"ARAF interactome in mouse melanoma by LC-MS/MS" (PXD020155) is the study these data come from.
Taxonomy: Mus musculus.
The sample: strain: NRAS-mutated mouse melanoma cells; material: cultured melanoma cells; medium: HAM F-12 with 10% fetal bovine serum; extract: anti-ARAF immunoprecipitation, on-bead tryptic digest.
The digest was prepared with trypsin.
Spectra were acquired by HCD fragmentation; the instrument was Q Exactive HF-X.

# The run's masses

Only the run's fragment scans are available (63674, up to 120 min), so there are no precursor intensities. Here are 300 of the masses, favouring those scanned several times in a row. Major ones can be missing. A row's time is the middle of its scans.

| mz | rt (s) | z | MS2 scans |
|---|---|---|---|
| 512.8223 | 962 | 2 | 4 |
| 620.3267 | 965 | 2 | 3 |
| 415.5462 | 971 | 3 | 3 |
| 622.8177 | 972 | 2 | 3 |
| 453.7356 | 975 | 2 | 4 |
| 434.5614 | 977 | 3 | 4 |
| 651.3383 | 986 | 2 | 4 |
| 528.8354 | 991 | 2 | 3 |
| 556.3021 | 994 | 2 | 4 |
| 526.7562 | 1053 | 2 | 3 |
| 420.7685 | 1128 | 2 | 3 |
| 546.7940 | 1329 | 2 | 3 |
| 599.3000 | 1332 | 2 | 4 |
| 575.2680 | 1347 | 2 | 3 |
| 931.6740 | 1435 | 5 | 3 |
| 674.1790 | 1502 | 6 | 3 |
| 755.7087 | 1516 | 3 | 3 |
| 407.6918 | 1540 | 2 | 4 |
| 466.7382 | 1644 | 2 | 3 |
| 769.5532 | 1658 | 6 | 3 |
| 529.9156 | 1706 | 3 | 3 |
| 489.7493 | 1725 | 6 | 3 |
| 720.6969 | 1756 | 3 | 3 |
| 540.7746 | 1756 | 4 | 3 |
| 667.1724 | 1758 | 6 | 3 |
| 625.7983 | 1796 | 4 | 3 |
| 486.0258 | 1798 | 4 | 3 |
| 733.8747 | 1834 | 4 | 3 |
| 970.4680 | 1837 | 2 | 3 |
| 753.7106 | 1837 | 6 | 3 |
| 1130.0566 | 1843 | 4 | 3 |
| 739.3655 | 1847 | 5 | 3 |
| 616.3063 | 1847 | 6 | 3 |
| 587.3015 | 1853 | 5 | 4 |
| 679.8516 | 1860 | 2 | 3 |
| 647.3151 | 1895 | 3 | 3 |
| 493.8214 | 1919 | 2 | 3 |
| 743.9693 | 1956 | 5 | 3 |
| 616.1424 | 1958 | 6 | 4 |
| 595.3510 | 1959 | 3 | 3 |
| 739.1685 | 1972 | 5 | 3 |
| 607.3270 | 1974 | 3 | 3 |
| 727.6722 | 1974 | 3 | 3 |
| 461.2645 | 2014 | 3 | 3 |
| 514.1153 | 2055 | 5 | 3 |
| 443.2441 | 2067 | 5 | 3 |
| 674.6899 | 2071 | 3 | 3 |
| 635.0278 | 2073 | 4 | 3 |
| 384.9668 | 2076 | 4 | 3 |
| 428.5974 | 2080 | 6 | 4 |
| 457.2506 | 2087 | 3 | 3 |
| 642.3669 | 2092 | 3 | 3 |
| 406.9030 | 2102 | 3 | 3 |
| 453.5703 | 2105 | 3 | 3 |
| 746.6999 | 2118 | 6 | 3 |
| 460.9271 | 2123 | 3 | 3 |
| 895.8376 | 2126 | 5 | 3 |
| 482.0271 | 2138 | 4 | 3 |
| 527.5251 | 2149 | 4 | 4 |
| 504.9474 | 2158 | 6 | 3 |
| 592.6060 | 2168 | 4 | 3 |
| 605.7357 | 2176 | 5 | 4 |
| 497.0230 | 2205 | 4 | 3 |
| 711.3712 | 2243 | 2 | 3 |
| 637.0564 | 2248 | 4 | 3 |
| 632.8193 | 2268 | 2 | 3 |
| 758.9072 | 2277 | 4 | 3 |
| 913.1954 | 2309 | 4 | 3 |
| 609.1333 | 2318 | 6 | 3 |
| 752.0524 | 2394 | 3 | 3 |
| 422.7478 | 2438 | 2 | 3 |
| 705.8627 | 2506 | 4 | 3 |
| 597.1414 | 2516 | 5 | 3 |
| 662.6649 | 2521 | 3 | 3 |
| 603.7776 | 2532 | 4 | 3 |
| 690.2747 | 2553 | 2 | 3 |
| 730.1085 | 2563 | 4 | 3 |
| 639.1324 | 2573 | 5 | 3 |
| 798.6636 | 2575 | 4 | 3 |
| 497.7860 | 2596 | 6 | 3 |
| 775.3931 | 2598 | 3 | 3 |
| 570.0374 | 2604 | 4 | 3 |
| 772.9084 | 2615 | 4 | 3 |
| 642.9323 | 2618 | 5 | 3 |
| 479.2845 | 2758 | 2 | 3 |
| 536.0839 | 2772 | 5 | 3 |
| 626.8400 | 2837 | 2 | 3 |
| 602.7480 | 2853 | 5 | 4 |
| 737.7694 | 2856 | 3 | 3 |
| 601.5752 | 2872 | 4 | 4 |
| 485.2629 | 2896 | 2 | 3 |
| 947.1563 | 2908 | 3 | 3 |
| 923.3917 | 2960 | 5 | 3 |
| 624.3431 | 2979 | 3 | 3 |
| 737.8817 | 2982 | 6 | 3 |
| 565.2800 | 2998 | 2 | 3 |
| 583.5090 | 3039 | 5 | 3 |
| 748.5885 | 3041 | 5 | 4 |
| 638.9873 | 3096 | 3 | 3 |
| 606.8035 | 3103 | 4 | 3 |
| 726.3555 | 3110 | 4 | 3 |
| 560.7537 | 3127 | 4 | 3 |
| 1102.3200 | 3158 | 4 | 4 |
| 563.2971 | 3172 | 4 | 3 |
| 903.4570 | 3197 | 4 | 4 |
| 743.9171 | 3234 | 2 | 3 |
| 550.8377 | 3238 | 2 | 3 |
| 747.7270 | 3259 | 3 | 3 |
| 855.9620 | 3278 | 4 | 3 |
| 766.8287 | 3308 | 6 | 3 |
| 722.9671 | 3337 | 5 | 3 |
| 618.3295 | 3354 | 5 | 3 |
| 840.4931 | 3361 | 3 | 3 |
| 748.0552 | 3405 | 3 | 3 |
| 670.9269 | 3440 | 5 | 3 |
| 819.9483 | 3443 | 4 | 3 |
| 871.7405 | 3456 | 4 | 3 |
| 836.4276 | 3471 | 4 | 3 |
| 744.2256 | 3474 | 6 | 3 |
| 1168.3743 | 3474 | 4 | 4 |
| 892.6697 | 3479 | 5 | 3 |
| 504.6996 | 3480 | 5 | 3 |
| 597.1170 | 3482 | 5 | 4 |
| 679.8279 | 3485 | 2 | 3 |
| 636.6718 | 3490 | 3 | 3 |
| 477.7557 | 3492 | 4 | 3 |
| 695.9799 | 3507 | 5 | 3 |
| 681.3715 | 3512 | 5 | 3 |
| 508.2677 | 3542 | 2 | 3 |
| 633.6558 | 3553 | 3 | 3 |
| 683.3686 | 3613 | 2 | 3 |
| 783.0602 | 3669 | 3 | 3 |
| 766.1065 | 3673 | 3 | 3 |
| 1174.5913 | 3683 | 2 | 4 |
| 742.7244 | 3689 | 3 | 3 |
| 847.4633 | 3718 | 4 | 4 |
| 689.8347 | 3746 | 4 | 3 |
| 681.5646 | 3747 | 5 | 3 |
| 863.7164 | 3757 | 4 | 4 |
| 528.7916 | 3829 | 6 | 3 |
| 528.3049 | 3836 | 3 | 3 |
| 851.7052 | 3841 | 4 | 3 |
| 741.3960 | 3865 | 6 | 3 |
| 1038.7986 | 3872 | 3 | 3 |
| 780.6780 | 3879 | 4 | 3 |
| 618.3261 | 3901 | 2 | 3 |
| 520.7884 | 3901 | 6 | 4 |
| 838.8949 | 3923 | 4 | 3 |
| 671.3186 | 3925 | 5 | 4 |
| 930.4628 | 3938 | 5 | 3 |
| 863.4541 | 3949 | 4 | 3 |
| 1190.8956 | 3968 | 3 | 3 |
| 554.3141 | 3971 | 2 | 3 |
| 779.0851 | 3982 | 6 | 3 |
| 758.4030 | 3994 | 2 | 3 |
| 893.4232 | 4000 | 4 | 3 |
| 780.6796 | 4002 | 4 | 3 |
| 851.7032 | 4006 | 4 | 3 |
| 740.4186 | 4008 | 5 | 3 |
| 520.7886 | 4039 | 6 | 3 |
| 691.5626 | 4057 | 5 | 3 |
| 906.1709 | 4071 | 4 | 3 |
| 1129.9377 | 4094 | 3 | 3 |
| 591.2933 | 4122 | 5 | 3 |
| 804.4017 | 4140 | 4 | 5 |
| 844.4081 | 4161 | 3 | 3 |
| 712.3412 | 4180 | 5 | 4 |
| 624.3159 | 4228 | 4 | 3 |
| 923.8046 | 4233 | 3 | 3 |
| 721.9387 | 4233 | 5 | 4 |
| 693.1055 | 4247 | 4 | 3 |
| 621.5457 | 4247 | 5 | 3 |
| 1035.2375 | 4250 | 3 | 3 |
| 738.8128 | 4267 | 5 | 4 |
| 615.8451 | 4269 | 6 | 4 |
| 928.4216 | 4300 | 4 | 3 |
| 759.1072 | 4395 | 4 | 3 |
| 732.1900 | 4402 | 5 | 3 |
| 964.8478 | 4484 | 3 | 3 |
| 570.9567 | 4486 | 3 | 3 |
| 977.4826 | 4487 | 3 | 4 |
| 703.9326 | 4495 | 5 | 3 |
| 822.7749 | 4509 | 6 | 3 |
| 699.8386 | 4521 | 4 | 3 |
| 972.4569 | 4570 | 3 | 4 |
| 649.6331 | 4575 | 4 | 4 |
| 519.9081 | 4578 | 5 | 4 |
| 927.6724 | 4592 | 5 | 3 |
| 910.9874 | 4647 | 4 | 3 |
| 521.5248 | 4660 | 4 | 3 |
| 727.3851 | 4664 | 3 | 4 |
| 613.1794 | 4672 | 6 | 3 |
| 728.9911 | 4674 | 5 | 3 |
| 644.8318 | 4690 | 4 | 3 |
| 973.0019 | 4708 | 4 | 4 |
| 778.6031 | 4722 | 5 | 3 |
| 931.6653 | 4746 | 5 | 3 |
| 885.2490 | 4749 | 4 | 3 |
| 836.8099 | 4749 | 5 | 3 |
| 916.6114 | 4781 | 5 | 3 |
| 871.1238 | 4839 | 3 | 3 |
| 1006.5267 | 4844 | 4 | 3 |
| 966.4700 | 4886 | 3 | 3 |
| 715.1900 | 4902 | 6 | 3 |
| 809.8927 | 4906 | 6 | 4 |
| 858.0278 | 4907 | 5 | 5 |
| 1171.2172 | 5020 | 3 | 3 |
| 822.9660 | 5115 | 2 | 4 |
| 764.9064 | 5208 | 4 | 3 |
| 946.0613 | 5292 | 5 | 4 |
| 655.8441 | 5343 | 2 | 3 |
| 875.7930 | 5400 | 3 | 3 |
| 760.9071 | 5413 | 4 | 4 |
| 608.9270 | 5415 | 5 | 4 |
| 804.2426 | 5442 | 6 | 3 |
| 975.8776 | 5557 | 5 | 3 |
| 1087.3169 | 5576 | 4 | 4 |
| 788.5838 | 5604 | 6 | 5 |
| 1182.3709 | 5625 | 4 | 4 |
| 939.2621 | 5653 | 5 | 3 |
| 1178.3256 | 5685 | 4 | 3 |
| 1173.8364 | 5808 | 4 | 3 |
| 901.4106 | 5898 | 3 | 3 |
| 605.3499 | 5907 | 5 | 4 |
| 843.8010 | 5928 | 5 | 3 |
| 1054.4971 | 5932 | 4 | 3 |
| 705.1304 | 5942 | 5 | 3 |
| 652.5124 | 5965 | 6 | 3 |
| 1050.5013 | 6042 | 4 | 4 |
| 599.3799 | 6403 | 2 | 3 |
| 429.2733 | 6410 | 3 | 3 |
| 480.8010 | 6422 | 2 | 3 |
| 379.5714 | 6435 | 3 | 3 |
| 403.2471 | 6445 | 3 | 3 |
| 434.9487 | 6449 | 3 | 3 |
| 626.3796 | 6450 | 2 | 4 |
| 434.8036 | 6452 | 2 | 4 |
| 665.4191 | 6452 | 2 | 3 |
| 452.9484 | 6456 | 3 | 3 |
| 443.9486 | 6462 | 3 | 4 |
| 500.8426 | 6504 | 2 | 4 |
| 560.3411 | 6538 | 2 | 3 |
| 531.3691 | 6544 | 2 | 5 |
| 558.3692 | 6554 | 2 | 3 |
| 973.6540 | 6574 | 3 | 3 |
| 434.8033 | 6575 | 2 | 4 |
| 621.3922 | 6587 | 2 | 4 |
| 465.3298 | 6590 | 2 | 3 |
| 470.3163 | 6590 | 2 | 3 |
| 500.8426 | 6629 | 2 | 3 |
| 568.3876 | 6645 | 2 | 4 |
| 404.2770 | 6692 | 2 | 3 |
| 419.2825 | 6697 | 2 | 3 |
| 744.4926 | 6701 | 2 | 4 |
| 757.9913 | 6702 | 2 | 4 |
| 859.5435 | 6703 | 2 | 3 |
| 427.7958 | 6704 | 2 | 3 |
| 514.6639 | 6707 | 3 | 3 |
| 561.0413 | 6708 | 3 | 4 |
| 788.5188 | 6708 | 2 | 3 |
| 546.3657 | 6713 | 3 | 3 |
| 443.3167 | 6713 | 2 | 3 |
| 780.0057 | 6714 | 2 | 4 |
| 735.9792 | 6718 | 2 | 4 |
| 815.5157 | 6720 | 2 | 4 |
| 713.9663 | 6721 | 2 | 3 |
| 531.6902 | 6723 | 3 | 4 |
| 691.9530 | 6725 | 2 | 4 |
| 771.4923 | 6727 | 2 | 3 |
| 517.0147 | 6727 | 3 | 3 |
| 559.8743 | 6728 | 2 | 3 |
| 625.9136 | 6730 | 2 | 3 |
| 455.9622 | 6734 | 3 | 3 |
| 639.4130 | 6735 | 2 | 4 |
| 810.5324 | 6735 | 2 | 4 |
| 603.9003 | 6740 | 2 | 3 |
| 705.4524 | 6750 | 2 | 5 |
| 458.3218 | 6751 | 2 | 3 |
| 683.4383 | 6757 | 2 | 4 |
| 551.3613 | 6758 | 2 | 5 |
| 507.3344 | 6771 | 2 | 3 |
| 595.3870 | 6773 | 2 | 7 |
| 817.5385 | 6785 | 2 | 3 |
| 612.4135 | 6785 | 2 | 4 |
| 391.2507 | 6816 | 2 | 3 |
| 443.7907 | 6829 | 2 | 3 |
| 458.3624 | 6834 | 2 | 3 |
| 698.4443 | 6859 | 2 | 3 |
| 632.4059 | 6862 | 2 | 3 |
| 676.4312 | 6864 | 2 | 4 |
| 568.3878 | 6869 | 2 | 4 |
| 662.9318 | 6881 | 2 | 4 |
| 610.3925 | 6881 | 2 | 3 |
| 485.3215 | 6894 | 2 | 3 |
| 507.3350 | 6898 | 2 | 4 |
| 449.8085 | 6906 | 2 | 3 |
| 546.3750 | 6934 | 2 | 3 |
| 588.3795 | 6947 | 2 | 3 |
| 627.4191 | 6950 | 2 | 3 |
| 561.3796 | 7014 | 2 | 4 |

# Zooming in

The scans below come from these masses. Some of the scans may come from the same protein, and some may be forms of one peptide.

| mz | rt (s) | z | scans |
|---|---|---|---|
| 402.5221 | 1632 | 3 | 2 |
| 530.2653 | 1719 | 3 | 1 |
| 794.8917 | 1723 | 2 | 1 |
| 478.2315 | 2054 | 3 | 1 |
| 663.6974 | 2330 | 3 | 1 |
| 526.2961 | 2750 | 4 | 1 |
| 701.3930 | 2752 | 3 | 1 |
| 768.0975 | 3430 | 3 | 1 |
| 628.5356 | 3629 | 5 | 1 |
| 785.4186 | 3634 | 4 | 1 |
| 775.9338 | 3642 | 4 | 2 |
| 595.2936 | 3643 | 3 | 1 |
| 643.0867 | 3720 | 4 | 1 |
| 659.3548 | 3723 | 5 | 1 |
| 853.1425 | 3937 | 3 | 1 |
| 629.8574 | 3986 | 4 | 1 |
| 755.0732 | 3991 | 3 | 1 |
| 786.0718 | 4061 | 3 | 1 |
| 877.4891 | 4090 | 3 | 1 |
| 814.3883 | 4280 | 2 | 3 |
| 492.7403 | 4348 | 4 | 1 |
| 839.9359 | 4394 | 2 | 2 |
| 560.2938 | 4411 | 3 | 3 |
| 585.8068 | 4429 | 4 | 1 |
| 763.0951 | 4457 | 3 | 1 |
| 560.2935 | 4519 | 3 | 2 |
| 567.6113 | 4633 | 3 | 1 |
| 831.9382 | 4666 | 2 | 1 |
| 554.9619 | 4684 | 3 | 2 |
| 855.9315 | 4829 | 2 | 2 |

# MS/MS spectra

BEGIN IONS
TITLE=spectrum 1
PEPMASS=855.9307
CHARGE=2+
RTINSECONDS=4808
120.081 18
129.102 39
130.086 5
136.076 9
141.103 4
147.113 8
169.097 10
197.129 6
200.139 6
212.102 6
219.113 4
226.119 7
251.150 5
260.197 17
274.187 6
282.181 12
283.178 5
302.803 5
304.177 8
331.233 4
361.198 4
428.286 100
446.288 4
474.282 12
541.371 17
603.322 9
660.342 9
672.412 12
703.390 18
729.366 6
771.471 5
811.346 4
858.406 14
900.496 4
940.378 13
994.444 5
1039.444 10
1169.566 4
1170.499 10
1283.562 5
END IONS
What each peak is: 147.113 (y1) | 260.197 (y2) | 331.233 (y3) | 428.286 (y4) | 541.371 (y5) | 672.412 (y6) | 771.471 (y7) | 304.177 (b2) | 361.198 (b3) | 474.282 (b4) | 603.322 (b5) | 660.342 (b6) | 811.346 (b7) | 940.378 (b8) | 1039.444 (b9) | 1170.499 (b10) | 1283.562 (b11) | 129.102 (y1-18) | 130.086 (y1-17) | 446.288 (a4) | 141.103 (int. PA-28) | 169.097 (int. PA) | 282.181 (int. IPA) | 120.081 (immonium F)
Candidates: {"RFGLEGC(+47.98)EVMIPALK": "90%"}
Protein: 2-oxoglutarate dehydrogenase-like, mitochondrial (Ogdhl, E9Q7L0)

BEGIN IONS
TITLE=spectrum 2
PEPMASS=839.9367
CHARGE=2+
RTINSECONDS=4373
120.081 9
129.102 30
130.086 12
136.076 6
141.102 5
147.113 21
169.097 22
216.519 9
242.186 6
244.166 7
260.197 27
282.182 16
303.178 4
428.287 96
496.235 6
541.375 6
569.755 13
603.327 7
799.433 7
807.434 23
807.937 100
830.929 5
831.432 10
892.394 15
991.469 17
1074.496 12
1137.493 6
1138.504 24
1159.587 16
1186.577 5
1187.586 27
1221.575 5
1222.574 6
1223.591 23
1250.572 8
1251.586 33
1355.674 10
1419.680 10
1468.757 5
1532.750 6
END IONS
Relative to scan 1, this peptide measures about 31.99 Da lighter. Shared peaks include that scan's b5, y1, y2, y4 and y5. Moved by the same mass: that scan's b10 to 1138.504, b11 to 1251.586.
What each peak is: 147.113 (y1) | 260.197 (y2) | 428.287 (y4) | 541.375 (y5) | 603.327 (b5) | 892.394 (b8) | 991.469 (b9) | 496.235 (b9^2) | 1138.504 (b10) | 569.755 (b10^2) | 1251.586 (b11) | 1419.680 (b13) | 1532.750 (b14) | 129.102 (y1-18) | 130.086 (y1-17) | 242.186 (y2-18) | 1187.586 (y11-18) | 1355.674 (b13-64) | 1468.757 (b14-64) | 1223.591 (a11) | 807.937 (precursor-64^2) | 830.929 (precursor-18^2) | 831.432 (precursor-17^2) | 141.102 (int. PA-28) | 169.097 (int. PA) | 282.182 (int. IPA) | 120.081 (immonium F)
Candidates: {"RFGLEGCEVM(+15.99)IPALK": "99%"}
Protein: 2-oxoglutarate dehydrogenase-like, mitochondrial (Ogdhl, E9Q7L0)

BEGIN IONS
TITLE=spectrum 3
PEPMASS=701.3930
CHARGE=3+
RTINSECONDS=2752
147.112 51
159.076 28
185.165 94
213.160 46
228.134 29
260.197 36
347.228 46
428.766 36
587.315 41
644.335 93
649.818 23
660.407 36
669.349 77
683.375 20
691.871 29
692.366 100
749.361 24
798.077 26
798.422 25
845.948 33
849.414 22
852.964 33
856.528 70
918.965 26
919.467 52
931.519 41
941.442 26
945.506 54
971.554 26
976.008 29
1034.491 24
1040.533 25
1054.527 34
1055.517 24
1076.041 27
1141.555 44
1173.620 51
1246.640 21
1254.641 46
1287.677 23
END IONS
What each peak is: 147.112 (y1) | 660.407 (y6) | 856.528 (y8) | 428.766 (y8^2) | 971.554 (y9) | 852.964 (y16^2) | 945.506 (y18^2) | 213.160 (b2) | 1246.640 (b12) | 185.165 (a2)
Candidates: {"LVANPSHLEAVDPVVQGKTK": "90%"}
Protein: 2-oxoglutarate dehydrogenase-like, mitochondrial (Ogdhl, E9Q7L0)

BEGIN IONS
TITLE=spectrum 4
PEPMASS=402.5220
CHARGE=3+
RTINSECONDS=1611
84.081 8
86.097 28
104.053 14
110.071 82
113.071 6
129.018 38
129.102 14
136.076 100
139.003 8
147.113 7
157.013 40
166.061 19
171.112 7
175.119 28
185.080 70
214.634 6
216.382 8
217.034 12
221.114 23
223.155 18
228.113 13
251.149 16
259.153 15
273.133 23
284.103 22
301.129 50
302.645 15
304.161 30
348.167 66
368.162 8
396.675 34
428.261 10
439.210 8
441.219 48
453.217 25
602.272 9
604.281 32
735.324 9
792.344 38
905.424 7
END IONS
What each peak is: 175.119 (y1) | 304.161 (y2) | 441.219 (y3) | 221.114 (y3^2) | 604.281 (y4) | 302.645 (y4^2) | 735.324 (y5) | 368.162 (y5^2) | 792.344 (y6) | 396.675 (y6^2) | 905.424 (y7) | 453.217 (y7^2) | 348.167 (y8^3) | 301.129 (b2) | 602.272 (b5) | 273.133 (a2) | 171.112 (int. LG) | 223.155 (int. HL-28) | 251.149 (int. HL) | 439.210 (int. HLGM) | 86.097 (immonium L/I) | 104.053 (immonium M) | 110.071 (immonium H) | 136.076 (immonium Y)
Candidates: {"YHLGMYHER": "99%"}
Protein: 2-oxoglutarate dehydrogenase-like, mitochondrial (Ogdhl, E9Q7L0)

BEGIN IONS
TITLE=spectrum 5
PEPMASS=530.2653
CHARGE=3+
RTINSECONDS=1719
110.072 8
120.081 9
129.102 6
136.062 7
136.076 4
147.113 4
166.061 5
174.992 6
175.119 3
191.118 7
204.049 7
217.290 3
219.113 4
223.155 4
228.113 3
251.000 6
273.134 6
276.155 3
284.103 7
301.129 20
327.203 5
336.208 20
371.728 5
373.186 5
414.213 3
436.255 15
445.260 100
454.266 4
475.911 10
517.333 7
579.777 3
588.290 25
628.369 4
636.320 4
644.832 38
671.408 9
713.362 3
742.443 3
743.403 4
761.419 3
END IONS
Against scan 4, the neutral mass is about 383.23 Da heavier. The peaks in common include that scan's b2 and y1. Shifted by that mass, divided by the ion's charge: that scan's y6^2 to 588.290 (y9^2 here), y7^2 to 644.832 (y10^2 here), y8^3 to 475.911 (y11^3 here).
What each peak is: 175.119 (y1) | 588.290 (y9^2) | 644.832 (y10^2) | 713.362 (y11^2) | 475.911 (y11^3) | 301.129 (b2) | 414.213 (b3) | 579.777 (y9-17^2) | 636.320 (y10-17^2) | 273.134 (a2) | 110.072 (immonium H) | 136.076 (immonium Y)
Candidates: {"YHLGMYHERINR": "90%"}
Protein: 2-oxoglutarate dehydrogenase-like, mitochondrial (Ogdhl, E9Q7L0)

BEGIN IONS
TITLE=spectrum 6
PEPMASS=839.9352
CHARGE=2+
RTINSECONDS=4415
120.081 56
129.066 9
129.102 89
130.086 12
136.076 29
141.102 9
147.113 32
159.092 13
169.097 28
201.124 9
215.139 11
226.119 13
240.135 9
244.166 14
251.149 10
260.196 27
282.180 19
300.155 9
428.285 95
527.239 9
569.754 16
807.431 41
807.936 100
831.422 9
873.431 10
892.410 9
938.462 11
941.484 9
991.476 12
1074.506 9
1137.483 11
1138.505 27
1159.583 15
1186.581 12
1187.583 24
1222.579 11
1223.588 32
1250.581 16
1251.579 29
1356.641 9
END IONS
Same precursor as scan 2. Shared peaks include that scan's b8, b9, b10, b10^2, b11, y1, y2 and y4.
What each peak is: 147.113 (y1) | 260.196 (y2) | 428.285 (y4) | 892.410 (b8) | 991.476 (b9) | 1138.505 (b10) | 569.754 (b10^2) | 1251.579 (b11) | 129.102 (y1-18) | 130.086 (y1-17) | 1187.583 (y11-18) | 1074.506 (b10-64) | 1223.588 (a11) | 807.936 (precursor-64^2) | 831.422 (precursor-17^2) | 282.180 (int. IPA) | 300.155 (int. GLE) | 120.081 (immonium F)
Candidates: {"RFGLEGCEVM(+15.99)IPALK": "90%"}
Protein: 2-oxoglutarate dehydrogenase-like, mitochondrial (Ogdhl, E9Q7L0)

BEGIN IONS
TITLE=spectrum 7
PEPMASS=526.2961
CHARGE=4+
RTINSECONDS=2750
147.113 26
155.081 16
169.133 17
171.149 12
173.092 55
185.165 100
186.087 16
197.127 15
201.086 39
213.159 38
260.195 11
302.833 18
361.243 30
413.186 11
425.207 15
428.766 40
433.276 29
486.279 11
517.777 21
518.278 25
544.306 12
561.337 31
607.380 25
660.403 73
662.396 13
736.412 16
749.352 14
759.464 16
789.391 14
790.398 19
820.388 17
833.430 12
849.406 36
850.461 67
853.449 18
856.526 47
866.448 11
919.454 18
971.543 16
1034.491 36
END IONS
Same neutral mass as scan 3, at another charge and at about the same time. The peaks in common include scan 3's b2, y1, y6, y8, y8^2 and y9.
What each peak is: 147.113 (y1) | 433.276 (y4) | 561.337 (y5) | 660.403 (y6) | 759.464 (y7) | 856.526 (y8) | 428.766 (y8^2) | 971.543 (y9) | 486.279 (y9^2) | 213.159 (b2) | 544.306 (y5-17) | 185.165 (a2) | 169.133 (int. PV-28) | 173.092 (int. EA-28) | 186.087 (int. AN) | 197.127 (int. PV) | 201.086 (int. EA)
Candidates: {"LVANPSHLEAVDPVVQGKTK": "90%"}
Protein: 2-oxoglutarate dehydrogenase-like, mitochondrial (Ogdhl, E9Q7L0)

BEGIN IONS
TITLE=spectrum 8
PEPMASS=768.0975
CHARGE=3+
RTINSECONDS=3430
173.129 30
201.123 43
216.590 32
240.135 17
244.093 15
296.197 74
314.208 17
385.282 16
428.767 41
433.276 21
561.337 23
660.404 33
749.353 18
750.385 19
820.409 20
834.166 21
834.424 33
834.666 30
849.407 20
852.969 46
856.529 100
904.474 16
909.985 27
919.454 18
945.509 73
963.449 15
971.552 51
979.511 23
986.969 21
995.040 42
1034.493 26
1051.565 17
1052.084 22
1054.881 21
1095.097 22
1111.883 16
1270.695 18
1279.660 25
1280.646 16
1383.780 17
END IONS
Against scan 3, the neutral mass is about 200.11 Da heavier. Recurring here: that scan's y6, y8, y8^2, y9, y16^2 and y18^2.
What each peak is: 433.276 (y4) | 561.337 (y5) | 660.404 (y6) | 856.529 (y8) | 428.767 (y8^2) | 971.552 (y9) | 1270.695 (y12) | 1383.780 (y13) | 852.969 (y16^2) | 909.985 (y17^2) | 945.509 (y18^2) | 995.040 (y19^2) | 1095.097 (y21^2) | 201.123 (b2) | 314.208 (b3) | 296.197 (b3-18) | 173.129 (a2)
Candidates: {"LSLVANPSHLEAVDPVVQGKTK": "99%"}
Protein: 2-oxoglutarate dehydrogenase-like, mitochondrial (Ogdhl, E9Q7L0)

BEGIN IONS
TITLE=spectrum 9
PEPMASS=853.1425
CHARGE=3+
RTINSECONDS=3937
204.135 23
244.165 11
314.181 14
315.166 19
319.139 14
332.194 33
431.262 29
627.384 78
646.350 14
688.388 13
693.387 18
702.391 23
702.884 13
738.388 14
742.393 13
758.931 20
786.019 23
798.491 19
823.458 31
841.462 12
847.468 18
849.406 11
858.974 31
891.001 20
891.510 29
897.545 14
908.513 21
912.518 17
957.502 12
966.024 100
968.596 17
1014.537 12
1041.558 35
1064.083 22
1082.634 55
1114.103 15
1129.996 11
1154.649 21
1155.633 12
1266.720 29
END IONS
What each peak is: 204.135 (y2) | 332.194 (y3) | 431.262 (y4) | 627.384 (y6) | 912.518 (y9) | 1041.558 (y10) | 1154.649 (y11) | 646.350 (y12^2) | 738.388 (y14^2) | 798.491 (b7) | 897.545 (b8) | 968.596 (b9) | 1082.634 (b10) | 1266.720 (b12) | 702.391 (b13^2) | 758.931 (b14^2) | 823.458 (b15^2) | 858.974 (b16^2) | 908.513 (b17^2) | 966.024 (b18^2) | 1014.537 (b19^2) | 1064.083 (b20^2) | 314.181 (y3-18) | 315.166 (y3-17) | 693.387 (b13-18^2) | 957.502 (b18-17^2) | 847.468 (precursor-17^3)
Candidates: {"RNITLSLVANPSHLEAVDPVVQGK": "99%"}
Protein: 2-oxoglutarate dehydrogenase-like, mitochondrial (Ogdhl, E9Q7L0)

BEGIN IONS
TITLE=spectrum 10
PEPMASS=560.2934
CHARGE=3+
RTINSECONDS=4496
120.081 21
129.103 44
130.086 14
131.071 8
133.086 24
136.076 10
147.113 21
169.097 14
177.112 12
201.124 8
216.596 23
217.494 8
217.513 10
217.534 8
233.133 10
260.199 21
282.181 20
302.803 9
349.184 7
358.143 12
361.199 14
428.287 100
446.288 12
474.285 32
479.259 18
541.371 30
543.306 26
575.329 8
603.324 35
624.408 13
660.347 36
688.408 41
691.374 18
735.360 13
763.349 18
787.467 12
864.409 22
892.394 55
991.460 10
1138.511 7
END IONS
The same neutral mass as scan 2, at another charge, but 2 min later. The peaks in common include that scan's b5, b8, b9, b10, y1, y2, y4 and y5.
What each peak is: 147.113 (y1) | 260.199 (y2) | 428.287 (y4) | 541.371 (y5) | 688.408 (y6) | 787.467 (y7) | 361.199 (b3) | 474.285 (b4) | 603.324 (b5) | 660.347 (b6) | 763.349 (b7) | 892.394 (b8) | 991.460 (b9) | 1138.511 (b10) | 129.103 (y1-18) | 130.086 (y1-17) | 624.408 (y6-64) | 446.288 (a4) | 575.329 (a5) | 735.360 (a7) | 864.409 (a8) | 169.097 (int. PA) | 282.181 (int. IPA) | 120.081 (immonium F)
Candidates: {"RFGLEGCEVM(+15.99)IPALK": "99%"}
Protein: 2-oxoglutarate dehydrogenase-like, mitochondrial (Ogdhl, E9Q7L0)

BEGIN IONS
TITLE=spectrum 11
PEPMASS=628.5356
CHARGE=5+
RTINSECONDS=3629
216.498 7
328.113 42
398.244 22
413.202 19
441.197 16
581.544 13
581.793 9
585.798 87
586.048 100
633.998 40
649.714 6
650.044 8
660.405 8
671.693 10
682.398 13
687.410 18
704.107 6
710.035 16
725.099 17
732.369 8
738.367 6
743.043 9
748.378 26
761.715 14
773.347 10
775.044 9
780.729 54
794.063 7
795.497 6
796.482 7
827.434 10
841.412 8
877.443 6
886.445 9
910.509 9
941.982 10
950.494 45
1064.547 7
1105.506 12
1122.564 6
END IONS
What each peak is: -
Candidates: unidentified

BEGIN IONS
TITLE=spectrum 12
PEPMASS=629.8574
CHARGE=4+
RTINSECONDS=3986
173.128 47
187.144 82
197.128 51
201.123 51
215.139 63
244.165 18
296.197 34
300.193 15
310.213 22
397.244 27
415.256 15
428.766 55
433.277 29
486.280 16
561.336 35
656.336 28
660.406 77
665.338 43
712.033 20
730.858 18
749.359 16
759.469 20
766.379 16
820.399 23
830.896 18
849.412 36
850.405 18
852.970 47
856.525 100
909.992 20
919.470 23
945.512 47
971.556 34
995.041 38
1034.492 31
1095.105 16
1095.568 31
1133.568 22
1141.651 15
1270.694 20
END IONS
Against scan 8, this peptide measures about 214.13 Da heavier. Shared peaks include that scan's y8^2, y9, y12, y16^2, y17^2, y18^2, y19^2 and y21^2. Shifted by that mass: that scan's b2 to 415.256 (b4 here).
What each peak is: 433.277 (y4) | 561.336 (y5) | 660.406 (y6) | 759.469 (y7) | 856.525 (y8) | 428.766 (y8^2) | 971.556 (y9) | 486.280 (y9^2) | 1141.651 (y11) | 1270.694 (y12) | 852.970 (y16^2) | 909.992 (y17^2) | 945.512 (y18^2) | 995.041 (y19^2) | 1095.105 (y21^2) | 215.139 (b2) | 415.256 (b4) | 197.128 (b2-18) | 310.213 (b3-18) | 397.244 (b4-18) | 187.144 (a2) | 173.128 (int. LS-28) | 201.123 (int. LS) | 296.197 (int. PVV) | 300.193 (int. SLV)
Candidates: {"ITLSLVANPSHLEAVDPVVQGKTK": "99%"}
Protein: 2-oxoglutarate dehydrogenase-like, mitochondrial (Ogdhl, E9Q7L0)

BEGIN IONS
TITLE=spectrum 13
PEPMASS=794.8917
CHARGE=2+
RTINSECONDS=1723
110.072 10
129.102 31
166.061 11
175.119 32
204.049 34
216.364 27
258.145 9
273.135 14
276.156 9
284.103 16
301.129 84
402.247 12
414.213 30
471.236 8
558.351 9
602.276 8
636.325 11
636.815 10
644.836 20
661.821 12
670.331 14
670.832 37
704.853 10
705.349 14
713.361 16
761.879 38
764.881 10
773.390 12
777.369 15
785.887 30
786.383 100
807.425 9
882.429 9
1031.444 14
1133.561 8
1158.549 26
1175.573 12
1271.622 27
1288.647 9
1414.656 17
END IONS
Same neutral mass as scan 5, in a different charge state and at about the same time. The peaks in common include that scan's b2, b3, y1, y10^2 and y11^2.
What each peak is: 175.119 (y1) | 402.247 (y3) | 558.351 (y4) | 1175.573 (y9) | 1288.647 (y10) | 644.836 (y10^2) | 713.361 (y11^2) | 301.129 (b2) | 414.213 (b3) | 471.236 (b4) | 602.276 (b5) | 1031.444 (b8) | 1414.656 (b11) | 807.425 (y6-17) | 1158.549 (y9-17) | 1271.622 (y10-17) | 636.325 (y10-17^2) | 704.853 (y11-17^2) | 273.135 (a2) | 785.887 (precursor-18^2) | 786.383 (precursor-17^2) | 110.072 (immonium H) | 705.349 (y11-17^2+i)
Candidates: {"YHLGMYHERINR": "99%"}
Protein: 2-oxoglutarate dehydrogenase-like, mitochondrial (Ogdhl, E9Q7L0)

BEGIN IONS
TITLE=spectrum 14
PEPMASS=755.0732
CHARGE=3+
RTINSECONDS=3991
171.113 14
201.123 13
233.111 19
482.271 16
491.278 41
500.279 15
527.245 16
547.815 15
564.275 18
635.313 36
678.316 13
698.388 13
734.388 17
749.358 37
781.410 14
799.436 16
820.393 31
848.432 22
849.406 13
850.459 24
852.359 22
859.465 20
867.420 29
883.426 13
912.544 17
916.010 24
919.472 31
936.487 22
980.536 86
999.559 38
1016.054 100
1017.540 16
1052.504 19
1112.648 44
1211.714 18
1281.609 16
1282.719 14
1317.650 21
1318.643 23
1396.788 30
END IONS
What each peak is: 233.111 (y2) | 867.420 (y8) | 1052.504 (y10) | 201.123 (b2) | 698.388 (b6) | 799.436 (b7) | 912.544 (b8) | 999.559 (b9) | 500.279 (b9^2) | 1112.648 (b10) | 1211.714 (b11) | 1396.788 (b13) | 859.465 (b16^2) | 916.010 (b17^2) | 980.536 (b18^2) | 1016.054 (b19^2) | 849.406 (y8-18) | 491.278 (b9-18^2) | 547.815 (b10-18^2) | 850.459 (b16-18^2) | 171.113 (int. VA) | 564.275 (int. PSHLE) | 635.313 (int. PSHLEA)
Candidates: {"VTNRNITLSLVANPSHLEAVD": "99%"}
Protein: 2-oxoglutarate dehydrogenase-like, mitochondrial (Ogdhl, E9Q7L0)

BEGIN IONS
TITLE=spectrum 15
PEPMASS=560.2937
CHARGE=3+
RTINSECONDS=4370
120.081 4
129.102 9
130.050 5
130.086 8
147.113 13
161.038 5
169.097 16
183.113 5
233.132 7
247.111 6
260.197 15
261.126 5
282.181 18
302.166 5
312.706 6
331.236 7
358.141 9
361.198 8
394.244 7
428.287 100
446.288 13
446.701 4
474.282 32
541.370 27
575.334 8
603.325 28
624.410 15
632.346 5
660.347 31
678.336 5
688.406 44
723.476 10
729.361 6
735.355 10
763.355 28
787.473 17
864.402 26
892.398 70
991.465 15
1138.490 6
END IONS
Same neutral mass as scan 2, at another charge and at about the same time. The peaks in common include scan 2's b5, b8, b9, y1, y2, y4 and y5.
What each peak is: 147.113 (y1) | 260.197 (y2) | 331.236 (y3) | 428.287 (y4) | 541.370 (y5) | 688.406 (y6) | 787.473 (y7) | 394.244 (y7^2) | 361.198 (b3) | 474.282 (b4) | 603.325 (b5) | 302.166 (b5^2) | 660.347 (b6) | 763.355 (b7) | 892.398 (b8) | 446.701 (b8^2) | 991.465 (b9) | 129.102 (y1-18) | 130.086 (y1-17) | 624.410 (y6-64) | 723.476 (y7-64) | 446.288 (a4) | 575.334 (a5) | 864.402 (a8) | 161.038 (int. GC) | 169.097 (int. PA) | 233.132 (int. M(+15.99)I-28) | 247.111 (int. VM(+15.99)) | 261.126 (int. M(+15.99)I) | 282.181 (int. IPA) | 120.081 (immonium F)
Candidates: {"RFGLEGCEVM(+15.99)IPALK": "99%"}
Protein: 2-oxoglutarate dehydrogenase-like, mitochondrial (Ogdhl, E9Q7L0)

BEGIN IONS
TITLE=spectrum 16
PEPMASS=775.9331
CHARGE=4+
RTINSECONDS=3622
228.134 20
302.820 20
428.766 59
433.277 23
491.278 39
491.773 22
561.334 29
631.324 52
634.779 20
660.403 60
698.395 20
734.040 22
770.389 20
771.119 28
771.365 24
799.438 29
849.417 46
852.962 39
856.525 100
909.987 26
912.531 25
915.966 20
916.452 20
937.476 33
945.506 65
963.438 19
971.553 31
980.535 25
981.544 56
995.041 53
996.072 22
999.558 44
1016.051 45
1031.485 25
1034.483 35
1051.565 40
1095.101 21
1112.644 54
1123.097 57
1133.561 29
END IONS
Against scan 12, the neutral mass is about 584.30 Da heavier. The peaks in common include scan 12's y8, y8^2, y9, y16^2, y17^2, y18^2, y19^2 and y21^2. Shifted by that mass: scan 12's b2 to 799.438 (b7 here), b4 to 999.558 (b9 here).
What each peak is: 433.277 (y4) | 561.334 (y5) | 660.403 (y6) | 856.525 (y8) | 428.766 (y8^2) | 971.553 (y9) | 852.962 (y16^2) | 909.987 (y17^2) | 945.506 (y18^2) | 995.041 (y19^2) | 1095.101 (y21^2) | 698.395 (b6) | 799.438 (b7) | 912.531 (b8) | 999.558 (b9) | 1112.644 (b10) | 980.535 (b18^2) | 1016.051 (b19^2) | 1123.097 (b21^2) | 981.544 (b9-18) | 491.278 (b9-18^2) | 491.773 (b9-17^2) | 228.134 (int. NI)
Candidates: {"VTNRNITLSLVANPSHLEAVDPVVQGKTK": "99%"}
Protein: 2-oxoglutarate dehydrogenase-like, mitochondrial (Ogdhl, E9Q7L0)

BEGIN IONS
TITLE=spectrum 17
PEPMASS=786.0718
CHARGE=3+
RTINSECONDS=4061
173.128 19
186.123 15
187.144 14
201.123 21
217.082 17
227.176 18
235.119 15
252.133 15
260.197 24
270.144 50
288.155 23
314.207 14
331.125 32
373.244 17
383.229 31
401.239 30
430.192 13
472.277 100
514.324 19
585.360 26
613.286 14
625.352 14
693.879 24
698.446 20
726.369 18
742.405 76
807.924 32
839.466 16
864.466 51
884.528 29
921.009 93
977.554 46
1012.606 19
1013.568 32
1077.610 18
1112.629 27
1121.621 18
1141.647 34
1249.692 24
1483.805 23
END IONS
What each peak is: 613.286 (y5) | 726.369 (y6) | 839.466 (y7) | 187.144 (a2)
Candidates: {"TIIDKSSEMGIENVILGM(+15.99)PHR": "60%"}
Protein: 2-oxoglutarate dehydrogenase-like, mitochondrial (Ogdhl, E9Q7L0), if the peptide is right
Probably mixed in: SENVENTVIIPDIK [z=2] - 217.082 (b2) | 260.197 (y2) | 331.125 (b3) | 430.192 (b4) | 472.277 (y4) | 585.360 (y5) | 698.446 (y6) | 1012.606 (y9) | 1141.647 (y10) | 1483.805 (y13)

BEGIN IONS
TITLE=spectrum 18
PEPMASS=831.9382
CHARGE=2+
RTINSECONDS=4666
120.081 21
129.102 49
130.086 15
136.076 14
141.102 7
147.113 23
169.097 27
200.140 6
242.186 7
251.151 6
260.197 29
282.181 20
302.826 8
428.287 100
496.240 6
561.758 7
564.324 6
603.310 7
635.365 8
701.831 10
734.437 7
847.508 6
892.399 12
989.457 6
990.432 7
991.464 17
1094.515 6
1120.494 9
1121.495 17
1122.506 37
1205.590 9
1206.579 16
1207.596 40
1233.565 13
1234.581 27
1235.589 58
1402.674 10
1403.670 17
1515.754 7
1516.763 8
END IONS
Against scan 6, the neutral mass is about 15.99 Da lighter. The peaks in common include scan 6's b8, b9, y1, y2 and y4. Shifted by that mass, divided by the ion's charge: scan 6's b10 to 1122.506, b10^2 to 561.758, b11 to 1235.589.
What each peak is: 147.113 (y1) | 260.197 (y2) | 428.287 (y4) | 892.399 (b8) | 991.464 (b9) | 496.240 (b9^2) | 1122.506 (b10) | 561.758 (b10^2) | 1235.589 (b11) | 1403.670 (b13) | 1516.763 (b14) | 129.102 (y1-18) | 130.086 (y1-17) | 242.186 (y2-18) | 1094.515 (a10) | 1207.596 (a11) | 141.102 (int. PA-28) | 169.097 (int. PA) | 282.181 (int. IPA) | 120.081 (immonium F)
Candidates: {"RFGLEGCEVMIPALK": "90%"}
Protein: 2-oxoglutarate dehydrogenase-like, mitochondrial (Ogdhl, E9Q7L0)

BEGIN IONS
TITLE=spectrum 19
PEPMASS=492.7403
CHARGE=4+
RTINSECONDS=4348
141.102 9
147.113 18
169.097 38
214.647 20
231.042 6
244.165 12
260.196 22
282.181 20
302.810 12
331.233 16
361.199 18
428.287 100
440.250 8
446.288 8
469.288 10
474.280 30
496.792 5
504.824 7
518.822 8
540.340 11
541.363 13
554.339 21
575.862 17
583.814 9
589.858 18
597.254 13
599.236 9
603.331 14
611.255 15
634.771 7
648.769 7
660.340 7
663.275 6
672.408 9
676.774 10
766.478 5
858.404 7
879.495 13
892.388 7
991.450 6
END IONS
Compared with scan 18, the neutral mass is about 305.07 Da heavier. Shared peaks include scan 18's y1, y2 and y4. Shifted by that mass, divided by the ion's charge: scan 18's b9^2 to 648.769.
What each peak is: 147.113 (y1) | 260.196 (y2) | 331.233 (y3) | 428.287 (y4) | 214.647 (y4^2) | 541.363 (y5) | 672.408 (y6) | 361.199 (b3) | 474.280 (b4) | 603.331 (b5) | 660.340 (b6) | 599.236 (b8^2) | 648.769 (b9^2) | 446.288 (a4) | 141.102 (int. PA-28) | 169.097 (int. PA) | 282.181 (int. IPA)
Candidates: {"RFGLEGC(+305.07)EVMIPALK": "85%"}
Protein: 2-oxoglutarate dehydrogenase-like, mitochondrial (Ogdhl, E9Q7L0)

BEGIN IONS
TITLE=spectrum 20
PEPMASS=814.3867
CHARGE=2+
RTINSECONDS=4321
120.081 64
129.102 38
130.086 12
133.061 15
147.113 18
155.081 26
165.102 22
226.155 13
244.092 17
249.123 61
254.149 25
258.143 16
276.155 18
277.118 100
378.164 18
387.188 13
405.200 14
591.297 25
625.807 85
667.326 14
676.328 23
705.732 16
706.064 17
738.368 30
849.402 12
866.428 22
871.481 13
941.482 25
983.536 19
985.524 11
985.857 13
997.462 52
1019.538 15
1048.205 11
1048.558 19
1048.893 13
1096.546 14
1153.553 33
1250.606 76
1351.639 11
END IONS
What each peak is: 147.113 (y1) | 276.155 (y2) | 405.200 (y3) | 591.297 (y5) | 738.368 (y6) | 866.428 (y7) | 997.462 (y8) | 1096.546 (y9) | 1153.553 (y10) | 1250.606 (y11) | 625.807 (y11^2) | 1351.639 (y12) | 676.328 (y12^2) | 277.118 (b2) | 378.164 (b3) | 129.102 (y1-18) | 130.086 (y1-17) | 258.143 (y2-18) | 387.188 (y3-18) | 849.402 (y7-17) | 667.326 (y12-18^2) | 249.123 (a2) | 155.081 (int. PG) | 254.149 (int. PGV) | 120.081 (immonium F)
Candidates: {"FETPGVMQFSVEEK": "99%"}
Protein: 2-oxoglutarate dehydrogenase-like, mitochondrial (Ogdhl, E9Q7L0)

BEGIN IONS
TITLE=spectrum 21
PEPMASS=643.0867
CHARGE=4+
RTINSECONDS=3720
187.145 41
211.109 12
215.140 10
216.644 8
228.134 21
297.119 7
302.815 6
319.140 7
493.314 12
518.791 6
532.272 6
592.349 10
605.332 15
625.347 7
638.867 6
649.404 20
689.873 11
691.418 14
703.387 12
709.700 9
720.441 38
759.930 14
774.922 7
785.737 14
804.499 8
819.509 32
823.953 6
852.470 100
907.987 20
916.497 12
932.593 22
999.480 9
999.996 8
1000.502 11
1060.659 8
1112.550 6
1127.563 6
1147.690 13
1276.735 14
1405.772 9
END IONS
What each peak is: 518.791 (y9^2) | 625.347 (y11^2) | 689.873 (y12^2) | 774.922 (y14^2) | 999.996 (y18^2) | 709.700 (y19^3) | 785.737 (y21^3) | 215.140 (b2) | 605.332 (y5-17) | 1112.550 (y20-18^2) | 187.145 (a2) | 1000.502 (y18^2+i)
Candidates: {"TIIDKSSEM(+15.99)GIENVILGMPHRGR": "90%"}
Protein: 2-oxoglutarate dehydrogenase-like, mitochondrial (Ogdhl, E9Q7L0)

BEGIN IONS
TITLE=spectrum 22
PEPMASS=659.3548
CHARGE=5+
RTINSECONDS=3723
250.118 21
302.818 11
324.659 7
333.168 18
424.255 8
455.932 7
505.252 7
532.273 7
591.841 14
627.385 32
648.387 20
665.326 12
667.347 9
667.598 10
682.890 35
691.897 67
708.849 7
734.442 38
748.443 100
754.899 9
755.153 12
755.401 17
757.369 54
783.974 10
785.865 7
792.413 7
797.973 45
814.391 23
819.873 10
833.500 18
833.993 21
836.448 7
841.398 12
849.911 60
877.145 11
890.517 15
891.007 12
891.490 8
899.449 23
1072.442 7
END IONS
What each peak is: 627.385 (y6) | 665.326 (y12^2) | 708.849 (y13^2) | 757.369 (y14^2) | 505.252 (y14^3) | 814.391 (y15^2) | 849.911 (y16^2) | 899.449 (y17^2) | 591.841 (b10^2) | 648.387 (b11^2) | 691.897 (b12^2) | 748.443 (b13^2) | 797.973 (b14^2) | 833.500 (b15^2) | 890.517 (b16^2) | 841.398 (y16-17^2) | 682.890 (b12-18^2) | 424.255 (int. PVVQ)
Candidates: {"INRVTNRNITLSLVANPSHLEAVDPVVQGK with a calcium ion in place of two protons (+37.947 Da) (unlocalised)": "40%"}
Protein: 2-oxoglutarate dehydrogenase-like, mitochondrial (Ogdhl, E9Q7L0), if the peptide is right

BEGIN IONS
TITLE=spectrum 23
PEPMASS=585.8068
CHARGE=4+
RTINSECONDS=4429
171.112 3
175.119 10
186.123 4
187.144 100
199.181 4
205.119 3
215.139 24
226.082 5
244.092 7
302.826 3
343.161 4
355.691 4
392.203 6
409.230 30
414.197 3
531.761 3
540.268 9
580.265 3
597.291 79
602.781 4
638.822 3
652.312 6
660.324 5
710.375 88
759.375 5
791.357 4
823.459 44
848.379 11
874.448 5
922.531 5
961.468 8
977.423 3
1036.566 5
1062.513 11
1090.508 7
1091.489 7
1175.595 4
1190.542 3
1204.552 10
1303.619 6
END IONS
What each peak is: 175.119 (y1) | 409.230 (y3) | 205.119 (y3^2) | 540.268 (y4) | 597.291 (y5) | 710.375 (y6) | 355.691 (y6^2) | 823.459 (y7) | 922.531 (y8) | 1036.566 (y9) | 215.139 (b2) | 874.448 (b8) | 1062.513 (b10) | 531.761 (b10^2) | 1175.595 (b11) | 759.375 (b14^2) | 392.203 (y3-17) | 580.265 (y5-17) | 187.144 (a2) | 171.112 (int. GI) | 226.082 (int. EN-18) | 244.092 (int. EN) | 343.161 (int. ENV) | 414.197 (int. GIEN)
Candidates: {"TIIDKSSEMGIENVILGMPHR": "99%"}
Protein: 2-oxoglutarate dehydrogenase-like, mitochondrial (Ogdhl, E9Q7L0)

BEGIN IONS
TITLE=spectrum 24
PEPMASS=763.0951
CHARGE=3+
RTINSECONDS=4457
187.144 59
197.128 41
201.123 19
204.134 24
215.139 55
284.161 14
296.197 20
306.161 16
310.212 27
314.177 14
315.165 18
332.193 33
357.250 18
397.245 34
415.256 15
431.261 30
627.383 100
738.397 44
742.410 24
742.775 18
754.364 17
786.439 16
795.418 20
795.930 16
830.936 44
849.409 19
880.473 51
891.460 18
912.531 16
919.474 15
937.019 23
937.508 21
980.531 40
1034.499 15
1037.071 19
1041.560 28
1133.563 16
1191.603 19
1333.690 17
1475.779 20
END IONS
Against scan 12, this peptide measures about 229.14 Da lighter. The peaks in common include scan 12's b2 and b4. Moved by the same mass: scan 12's y4 to 204.134 (y2 here), y5 to 332.193 (y3 here), y6 to 431.261 (y4 here), y8 to 627.383 (y6 here), y9 to 742.410 (y7 here).
What each peak is: 204.134 (y2) | 332.193 (y3) | 431.261 (y4) | 627.383 (y6) | 742.410 (y7) | 1041.560 (y10) | 1475.779 (y14) | 738.397 (y14^2) | 795.418 (y15^2) | 880.473 (y17^2) | 937.019 (y18^2) | 980.531 (y19^2) | 1037.071 (y20^2) | 215.139 (b2) | 415.256 (b4) | 315.165 (y3-17) | 197.128 (b2-18) | 310.212 (b3-18) | 397.245 (b4-18) | 187.144 (a2) | 201.123 (int. LS) | 296.197 (int. PVV)
Candidates: {"ITLSLVANPSHLEAVDPVVQGK": "99%"}
Protein: 2-oxoglutarate dehydrogenase-like, mitochondrial (Ogdhl, E9Q7L0)

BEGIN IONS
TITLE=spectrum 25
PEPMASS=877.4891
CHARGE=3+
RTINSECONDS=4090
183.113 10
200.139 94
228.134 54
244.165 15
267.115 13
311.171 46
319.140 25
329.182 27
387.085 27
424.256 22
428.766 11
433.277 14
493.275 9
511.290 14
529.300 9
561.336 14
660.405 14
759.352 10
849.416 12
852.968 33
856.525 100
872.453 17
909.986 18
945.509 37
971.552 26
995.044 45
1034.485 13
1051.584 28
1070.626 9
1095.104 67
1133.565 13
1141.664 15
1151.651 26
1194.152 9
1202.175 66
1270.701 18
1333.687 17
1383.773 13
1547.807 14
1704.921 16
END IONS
Relative to scan 12, the neutral mass is about 114.04 Da heavier. Shared peaks include scan 12's y9, y11, y12, y16^2, y17^2, y18^2, y19^2 and y21^2. Shifted by that mass: that scan's b2 to 329.182 (b3 here), b4 to 529.300 (b5 here).
What each peak is: 433.277 (y4) | 561.336 (y5) | 660.405 (y6) | 856.525 (y8) | 428.766 (y8^2) | 971.552 (y9) | 1070.626 (y10) | 1141.664 (y11) | 1270.701 (y12) | 1383.773 (y13) | 1704.921 (y16) | 852.968 (y16^2) | 909.986 (y17^2) | 945.509 (y18^2) | 995.044 (y19^2) | 1051.584 (y20^2) | 1095.104 (y21^2) | 1151.651 (y22^2) | 1202.175 (y23^2) | 228.134 (b2) | 329.182 (b3) | 529.300 (b5) | 311.171 (b3-18) | 424.256 (b4-18) | 511.290 (b5-18) | 200.139 (a2)
Candidates: {"NITLSLVANPSHLEAVDPVVQGKTK": "99%"}
Protein: 2-oxoglutarate dehydrogenase-like, mitochondrial (Ogdhl, E9Q7L0)

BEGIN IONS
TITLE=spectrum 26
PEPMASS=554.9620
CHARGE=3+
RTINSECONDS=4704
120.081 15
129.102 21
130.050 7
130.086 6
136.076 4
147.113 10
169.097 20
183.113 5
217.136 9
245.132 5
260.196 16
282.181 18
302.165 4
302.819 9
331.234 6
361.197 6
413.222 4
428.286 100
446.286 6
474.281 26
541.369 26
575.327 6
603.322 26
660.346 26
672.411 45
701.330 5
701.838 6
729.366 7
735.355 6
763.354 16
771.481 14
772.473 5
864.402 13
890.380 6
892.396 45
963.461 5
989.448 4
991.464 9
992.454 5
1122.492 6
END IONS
Same neutral mass as scan 18, at another charge. Shared peaks include that scan's b8, b9, y1, y2 and y4.
What each peak is: 147.113 (y1) | 260.196 (y2) | 331.234 (y3) | 428.286 (y4) | 541.369 (y5) | 672.411 (y6) | 771.481 (y7) | 361.197 (b3) | 474.281 (b4) | 603.322 (b5) | 302.165 (b5^2) | 660.346 (b6) | 763.354 (b7) | 892.396 (b8) | 991.464 (b9) | 129.102 (y1-18) | 130.086 (y1-17) | 446.286 (a4) | 575.327 (a5) | 735.355 (a7) | 864.402 (a8) | 169.097 (int. PA) | 217.136 (int. MI-28) | 245.132 (int. MI) | 282.181 (int. IPA) | 413.222 (int. MIPA) | 120.081 (immonium F)
Candidates: {"RFGLEGCEVMIPALK": "99%"}
Protein: 2-oxoglutarate dehydrogenase-like, mitochondrial (Ogdhl, E9Q7L0)

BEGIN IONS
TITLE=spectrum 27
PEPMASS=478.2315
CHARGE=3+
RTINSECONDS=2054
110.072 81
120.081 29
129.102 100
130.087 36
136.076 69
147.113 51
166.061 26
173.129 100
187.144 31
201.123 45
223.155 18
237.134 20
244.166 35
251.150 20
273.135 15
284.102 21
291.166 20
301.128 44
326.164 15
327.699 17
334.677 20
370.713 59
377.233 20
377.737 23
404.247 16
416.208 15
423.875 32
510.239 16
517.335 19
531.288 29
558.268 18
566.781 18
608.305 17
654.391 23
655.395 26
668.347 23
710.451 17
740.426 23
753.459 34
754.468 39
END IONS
Relative to scan 5, this peptide measures about 156.10 Da lighter. Shared peaks include that scan's b2. Shifted by that mass, divided by the ion's charge: scan 5's y9^2 to 510.239 (y8^2 here), y10^2 to 566.781 (y9^2 here), y11^3 to 423.875 (y10^3 here).
What each peak is: 531.288 (y4) | 668.347 (y5) | 334.677 (y5^2) | 416.208 (y6^2) | 510.239 (y8^2) | 566.781 (y9^2) | 423.875 (y10^3) | 301.128 (b2) | 326.164 (y5-17^2) | 558.268 (y9-17^2) | 273.135 (a2) | 110.072 (immonium H) | 136.076 (immonium Y)
Candidates: {"YHLGMYHERIN": "99%"}
Protein: 2-oxoglutarate dehydrogenase-like, mitochondrial (Ogdhl, E9Q7L0)

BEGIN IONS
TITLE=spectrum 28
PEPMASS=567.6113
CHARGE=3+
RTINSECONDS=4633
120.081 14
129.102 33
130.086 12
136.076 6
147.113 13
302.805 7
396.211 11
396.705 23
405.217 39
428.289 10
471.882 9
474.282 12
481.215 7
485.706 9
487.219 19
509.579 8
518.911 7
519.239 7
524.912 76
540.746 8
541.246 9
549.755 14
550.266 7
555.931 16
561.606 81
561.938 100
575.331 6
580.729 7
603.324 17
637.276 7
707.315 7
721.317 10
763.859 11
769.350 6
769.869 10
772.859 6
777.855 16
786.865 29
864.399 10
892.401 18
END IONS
What each peak is: -
Candidates: no confident match

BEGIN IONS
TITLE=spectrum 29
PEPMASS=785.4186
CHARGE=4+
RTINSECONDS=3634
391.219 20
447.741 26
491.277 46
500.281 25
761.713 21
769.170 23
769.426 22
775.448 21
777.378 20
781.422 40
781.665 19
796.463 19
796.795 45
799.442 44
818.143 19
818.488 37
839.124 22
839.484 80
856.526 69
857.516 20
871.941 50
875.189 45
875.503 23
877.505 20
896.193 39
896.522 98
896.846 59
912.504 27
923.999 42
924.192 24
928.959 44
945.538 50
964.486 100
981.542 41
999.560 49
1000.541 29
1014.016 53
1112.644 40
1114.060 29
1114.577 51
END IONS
What each peak is: 856.526 (y8) | 871.941 (y16^2) | 928.959 (y17^2) | 964.486 (y18^2) | 1014.016 (y19^2) | 1114.060 (y21^2) | 799.442 (b7) | 999.560 (b9) | 500.281 (b9^2) | 1112.644 (b10) | 761.713 (b21^3) | 781.422 (b7-18) | 391.219 (b7-18^2) | 981.542 (b9-18) | 491.277 (b9-18^2)
Candidates: {"VTNRNITLSLVANPSHLEAVDPVVQGKTK + a calcium ion in place of two protons (+37.947 Da) (site open)": "40%"}
Protein: 2-oxoglutarate dehydrogenase-like, mitochondrial (Ogdhl, E9Q7L0), if the peptide is right

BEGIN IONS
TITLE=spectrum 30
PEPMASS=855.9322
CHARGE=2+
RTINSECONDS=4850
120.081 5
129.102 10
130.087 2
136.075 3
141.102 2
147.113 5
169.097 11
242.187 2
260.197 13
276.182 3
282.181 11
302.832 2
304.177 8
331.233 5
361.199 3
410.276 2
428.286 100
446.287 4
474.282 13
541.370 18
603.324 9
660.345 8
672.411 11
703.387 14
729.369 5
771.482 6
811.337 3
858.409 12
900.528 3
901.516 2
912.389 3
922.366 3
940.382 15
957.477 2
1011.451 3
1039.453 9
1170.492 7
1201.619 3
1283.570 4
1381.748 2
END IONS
Same precursor as scan 1. The peaks in common include that scan's b11, y1, y2, y3, y4, y5, y6 and y7.
What each peak is: 147.113 (y1) | 260.197 (y2) | 331.233 (y3) | 428.286 (y4) | 541.370 (y5) | 672.411 (y6) | 771.482 (y7) | 900.528 (y8) | 304.177 (b2) | 361.199 (b3) | 474.282 (b4) | 603.324 (b5) | 660.345 (b6) | 811.337 (b7) | 940.382 (b8) | 1039.453 (b9) | 1170.492 (b10) | 1283.570 (b11) | 129.102 (y1-18) | 130.087 (y1-17) | 242.187 (y2-18) | 410.276 (y4-18) | 922.366 (b8-18) | 276.182 (a2) | 446.287 (a4) | 912.389 (a8) | 1011.451 (a9) | 141.102 (int. PA-28) | 169.097 (int. PA) | 282.181 (int. IPA) | 120.081 (immonium F)
Candidates: {"RFGLEGC(+47.98)EVMIPALK": "90%"}
Protein: 2-oxoglutarate dehydrogenase-like, mitochondrial (Ogdhl, E9Q7L0)

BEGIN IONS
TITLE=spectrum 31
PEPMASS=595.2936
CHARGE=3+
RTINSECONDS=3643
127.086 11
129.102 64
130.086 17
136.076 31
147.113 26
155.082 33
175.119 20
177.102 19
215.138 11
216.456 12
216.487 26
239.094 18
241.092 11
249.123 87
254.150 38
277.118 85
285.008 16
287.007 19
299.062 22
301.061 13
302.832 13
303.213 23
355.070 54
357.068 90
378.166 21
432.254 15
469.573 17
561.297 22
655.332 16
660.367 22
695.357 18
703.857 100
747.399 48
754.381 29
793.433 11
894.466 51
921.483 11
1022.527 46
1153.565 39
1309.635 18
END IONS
Compared with scan 20, this peptide measures about 156.10 Da heavier. Recurring here: scan 20's b2 and b3. Shifted by that mass: scan 20's y1 to 303.213 (y2 here), y2 to 432.254 (y3 here), y3 to 561.297 (y4 here), y5 to 747.399 (y6 here), y6 to 894.466 (y7 here).
What each peak is: 175.119 (y1) | 303.213 (y2) | 432.254 (y3) | 561.297 (y4) | 660.367 (y5) | 747.399 (y6) | 894.466 (y7) | 1022.527 (y8) | 1153.565 (y9) | 655.332 (y11^2) | 703.857 (y12^2) | 469.573 (y12^3) | 754.381 (y13^2) | 277.118 (b2) | 378.166 (b3) | 249.123 (a2) | 127.086 (int. PG-28) | 155.082 (int. PG) | 254.150 (int. PGV)
Candidates: {"FETPGVMQFSVEEKR": "99%"}
Protein: 2-oxoglutarate dehydrogenase-like, mitochondrial (Ogdhl, E9Q7L0)

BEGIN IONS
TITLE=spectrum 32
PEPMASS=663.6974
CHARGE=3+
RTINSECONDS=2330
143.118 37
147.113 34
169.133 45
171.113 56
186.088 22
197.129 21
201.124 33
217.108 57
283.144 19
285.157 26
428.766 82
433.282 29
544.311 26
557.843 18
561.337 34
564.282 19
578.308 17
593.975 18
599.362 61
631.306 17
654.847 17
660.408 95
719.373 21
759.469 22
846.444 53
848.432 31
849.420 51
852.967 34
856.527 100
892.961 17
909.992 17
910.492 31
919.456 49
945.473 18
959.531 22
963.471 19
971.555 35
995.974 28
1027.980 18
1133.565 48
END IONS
Against scan 7, this peptide measures about 113.08 Da lighter. Shared peaks include scan 7's y1, y4, y5, y6, y7, y8, y8^2 and y9.
What each peak is: 147.113 (y1) | 433.282 (y4) | 561.337 (y5) | 660.408 (y6) | 759.469 (y7) | 856.527 (y8) | 428.766 (y8^2) | 971.555 (y9) | 852.967 (y16^2) | 909.992 (y17^2) | 171.113 (b2) | 285.157 (b3) | 719.373 (b7) | 848.432 (b8) | 919.456 (b9) | 1133.565 (b11) | 544.311 (y5-17) | 143.118 (a2) | 169.133 (int. PV-28) | 186.088 (int. AN) | 197.129 (int. PV) | 564.282 (int. PSHLE) | 910.492 (y17^2+i)
Candidates: {"VANPSHLEAVDPVVQGKTK": "99%"}
Protein: 2-oxoglutarate dehydrogenase-like, mitochondrial (Ogdhl, E9Q7L0)

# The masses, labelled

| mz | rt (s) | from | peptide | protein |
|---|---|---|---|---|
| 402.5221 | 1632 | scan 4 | YHLGMYHER | Ogdhl |
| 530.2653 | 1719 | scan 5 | YHLGMYHERINR | Ogdhl |
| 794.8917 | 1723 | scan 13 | YHLGMYHERINR | Ogdhl |
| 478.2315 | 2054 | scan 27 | YHLGMYHERIN | Ogdhl |
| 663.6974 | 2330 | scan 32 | VANPSHLEAVDPVVQGKTK | Ogdhl |
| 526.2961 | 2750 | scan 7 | LVANPSHLEAVDPVVQGKTK | Ogdhl |
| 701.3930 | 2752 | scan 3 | LVANPSHLEAVDPVVQGKTK | Ogdhl |
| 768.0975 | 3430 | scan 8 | LSLVANPSHLEAVDPVVQGKTK | Ogdhl |
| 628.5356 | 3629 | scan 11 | not assigned | - |
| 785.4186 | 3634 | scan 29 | VTNRNITLSLVANPSHLEAVDPVVQGKTK, carrying a calcium ion in place of two protons (+37.947 Da) at an undetermined site (only a guess) | Ogdhl, if the peptide is right |
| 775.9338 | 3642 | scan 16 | VTNRNITLSLVANPSHLEAVDPVVQGKTK | Ogdhl |
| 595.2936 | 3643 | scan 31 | FETPGVMQFSVEEKR | Ogdhl |
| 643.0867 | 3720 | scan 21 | TIIDKSSEM(+15.99)GIENVILGMPHRGR | Ogdhl |
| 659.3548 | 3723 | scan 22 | INRVTNRNITLSLVANPSHLEAVDPVVQGK with a calcium ion in place of two protons (+37.947 Da); the site is not settled (only a guess) | Ogdhl, if the peptide is right |
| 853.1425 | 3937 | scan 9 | RNITLSLVANPSHLEAVDPVVQGK | Ogdhl |
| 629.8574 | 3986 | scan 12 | ITLSLVANPSHLEAVDPVVQGKTK | Ogdhl |
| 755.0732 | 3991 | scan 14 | VTNRNITLSLVANPSHLEAVD | Ogdhl |
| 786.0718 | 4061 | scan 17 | TIIDKSSEMGIENVILGM(+15.99)PHR (uncertain) | Ogdhl, if the peptide is right |
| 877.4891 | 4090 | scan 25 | NITLSLVANPSHLEAVDPVVQGKTK | Ogdhl |
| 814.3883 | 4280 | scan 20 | FETPGVMQFSVEEK | Ogdhl |
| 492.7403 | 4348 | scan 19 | RFGLEGC(+305.07)EVMIPALK | Ogdhl |
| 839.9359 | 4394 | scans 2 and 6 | RFGLEGCEVM(+15.99)IPALK | Ogdhl |
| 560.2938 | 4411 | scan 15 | RFGLEGCEVM(+15.99)IPALK | Ogdhl |
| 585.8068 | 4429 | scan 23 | TIIDKSSEMGIENVILGMPHR | Ogdhl |
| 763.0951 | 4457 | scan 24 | ITLSLVANPSHLEAVDPVVQGK | Ogdhl |
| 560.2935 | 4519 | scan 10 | RFGLEGCEVM(+15.99)IPALK | Ogdhl |
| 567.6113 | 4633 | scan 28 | not assigned | - |
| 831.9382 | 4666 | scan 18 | RFGLEGCEVMIPALK | Ogdhl |
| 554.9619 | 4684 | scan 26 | RFGLEGCEVMIPALK | Ogdhl |
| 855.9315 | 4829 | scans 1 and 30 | RFGLEGC(+47.98)EVMIPALK | Ogdhl |

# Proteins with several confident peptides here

- Scans 1, 2, 3, 4, 5, 6, 7, 8, 9, 10, 12, 13, 14, 15, 16, 18, 19, 20, 21, 23, 24, 25, 26, 27, 30, 31 and 32: 17 peptides of 2-oxoglutarate dehydrogenase-like, mitochondrial (Ogdhl, E9Q7L0). These scans cover residues 244-258, 283-320 and 355-395 of its 1029 residues. Scans 17, 22 and 29 may belong here too.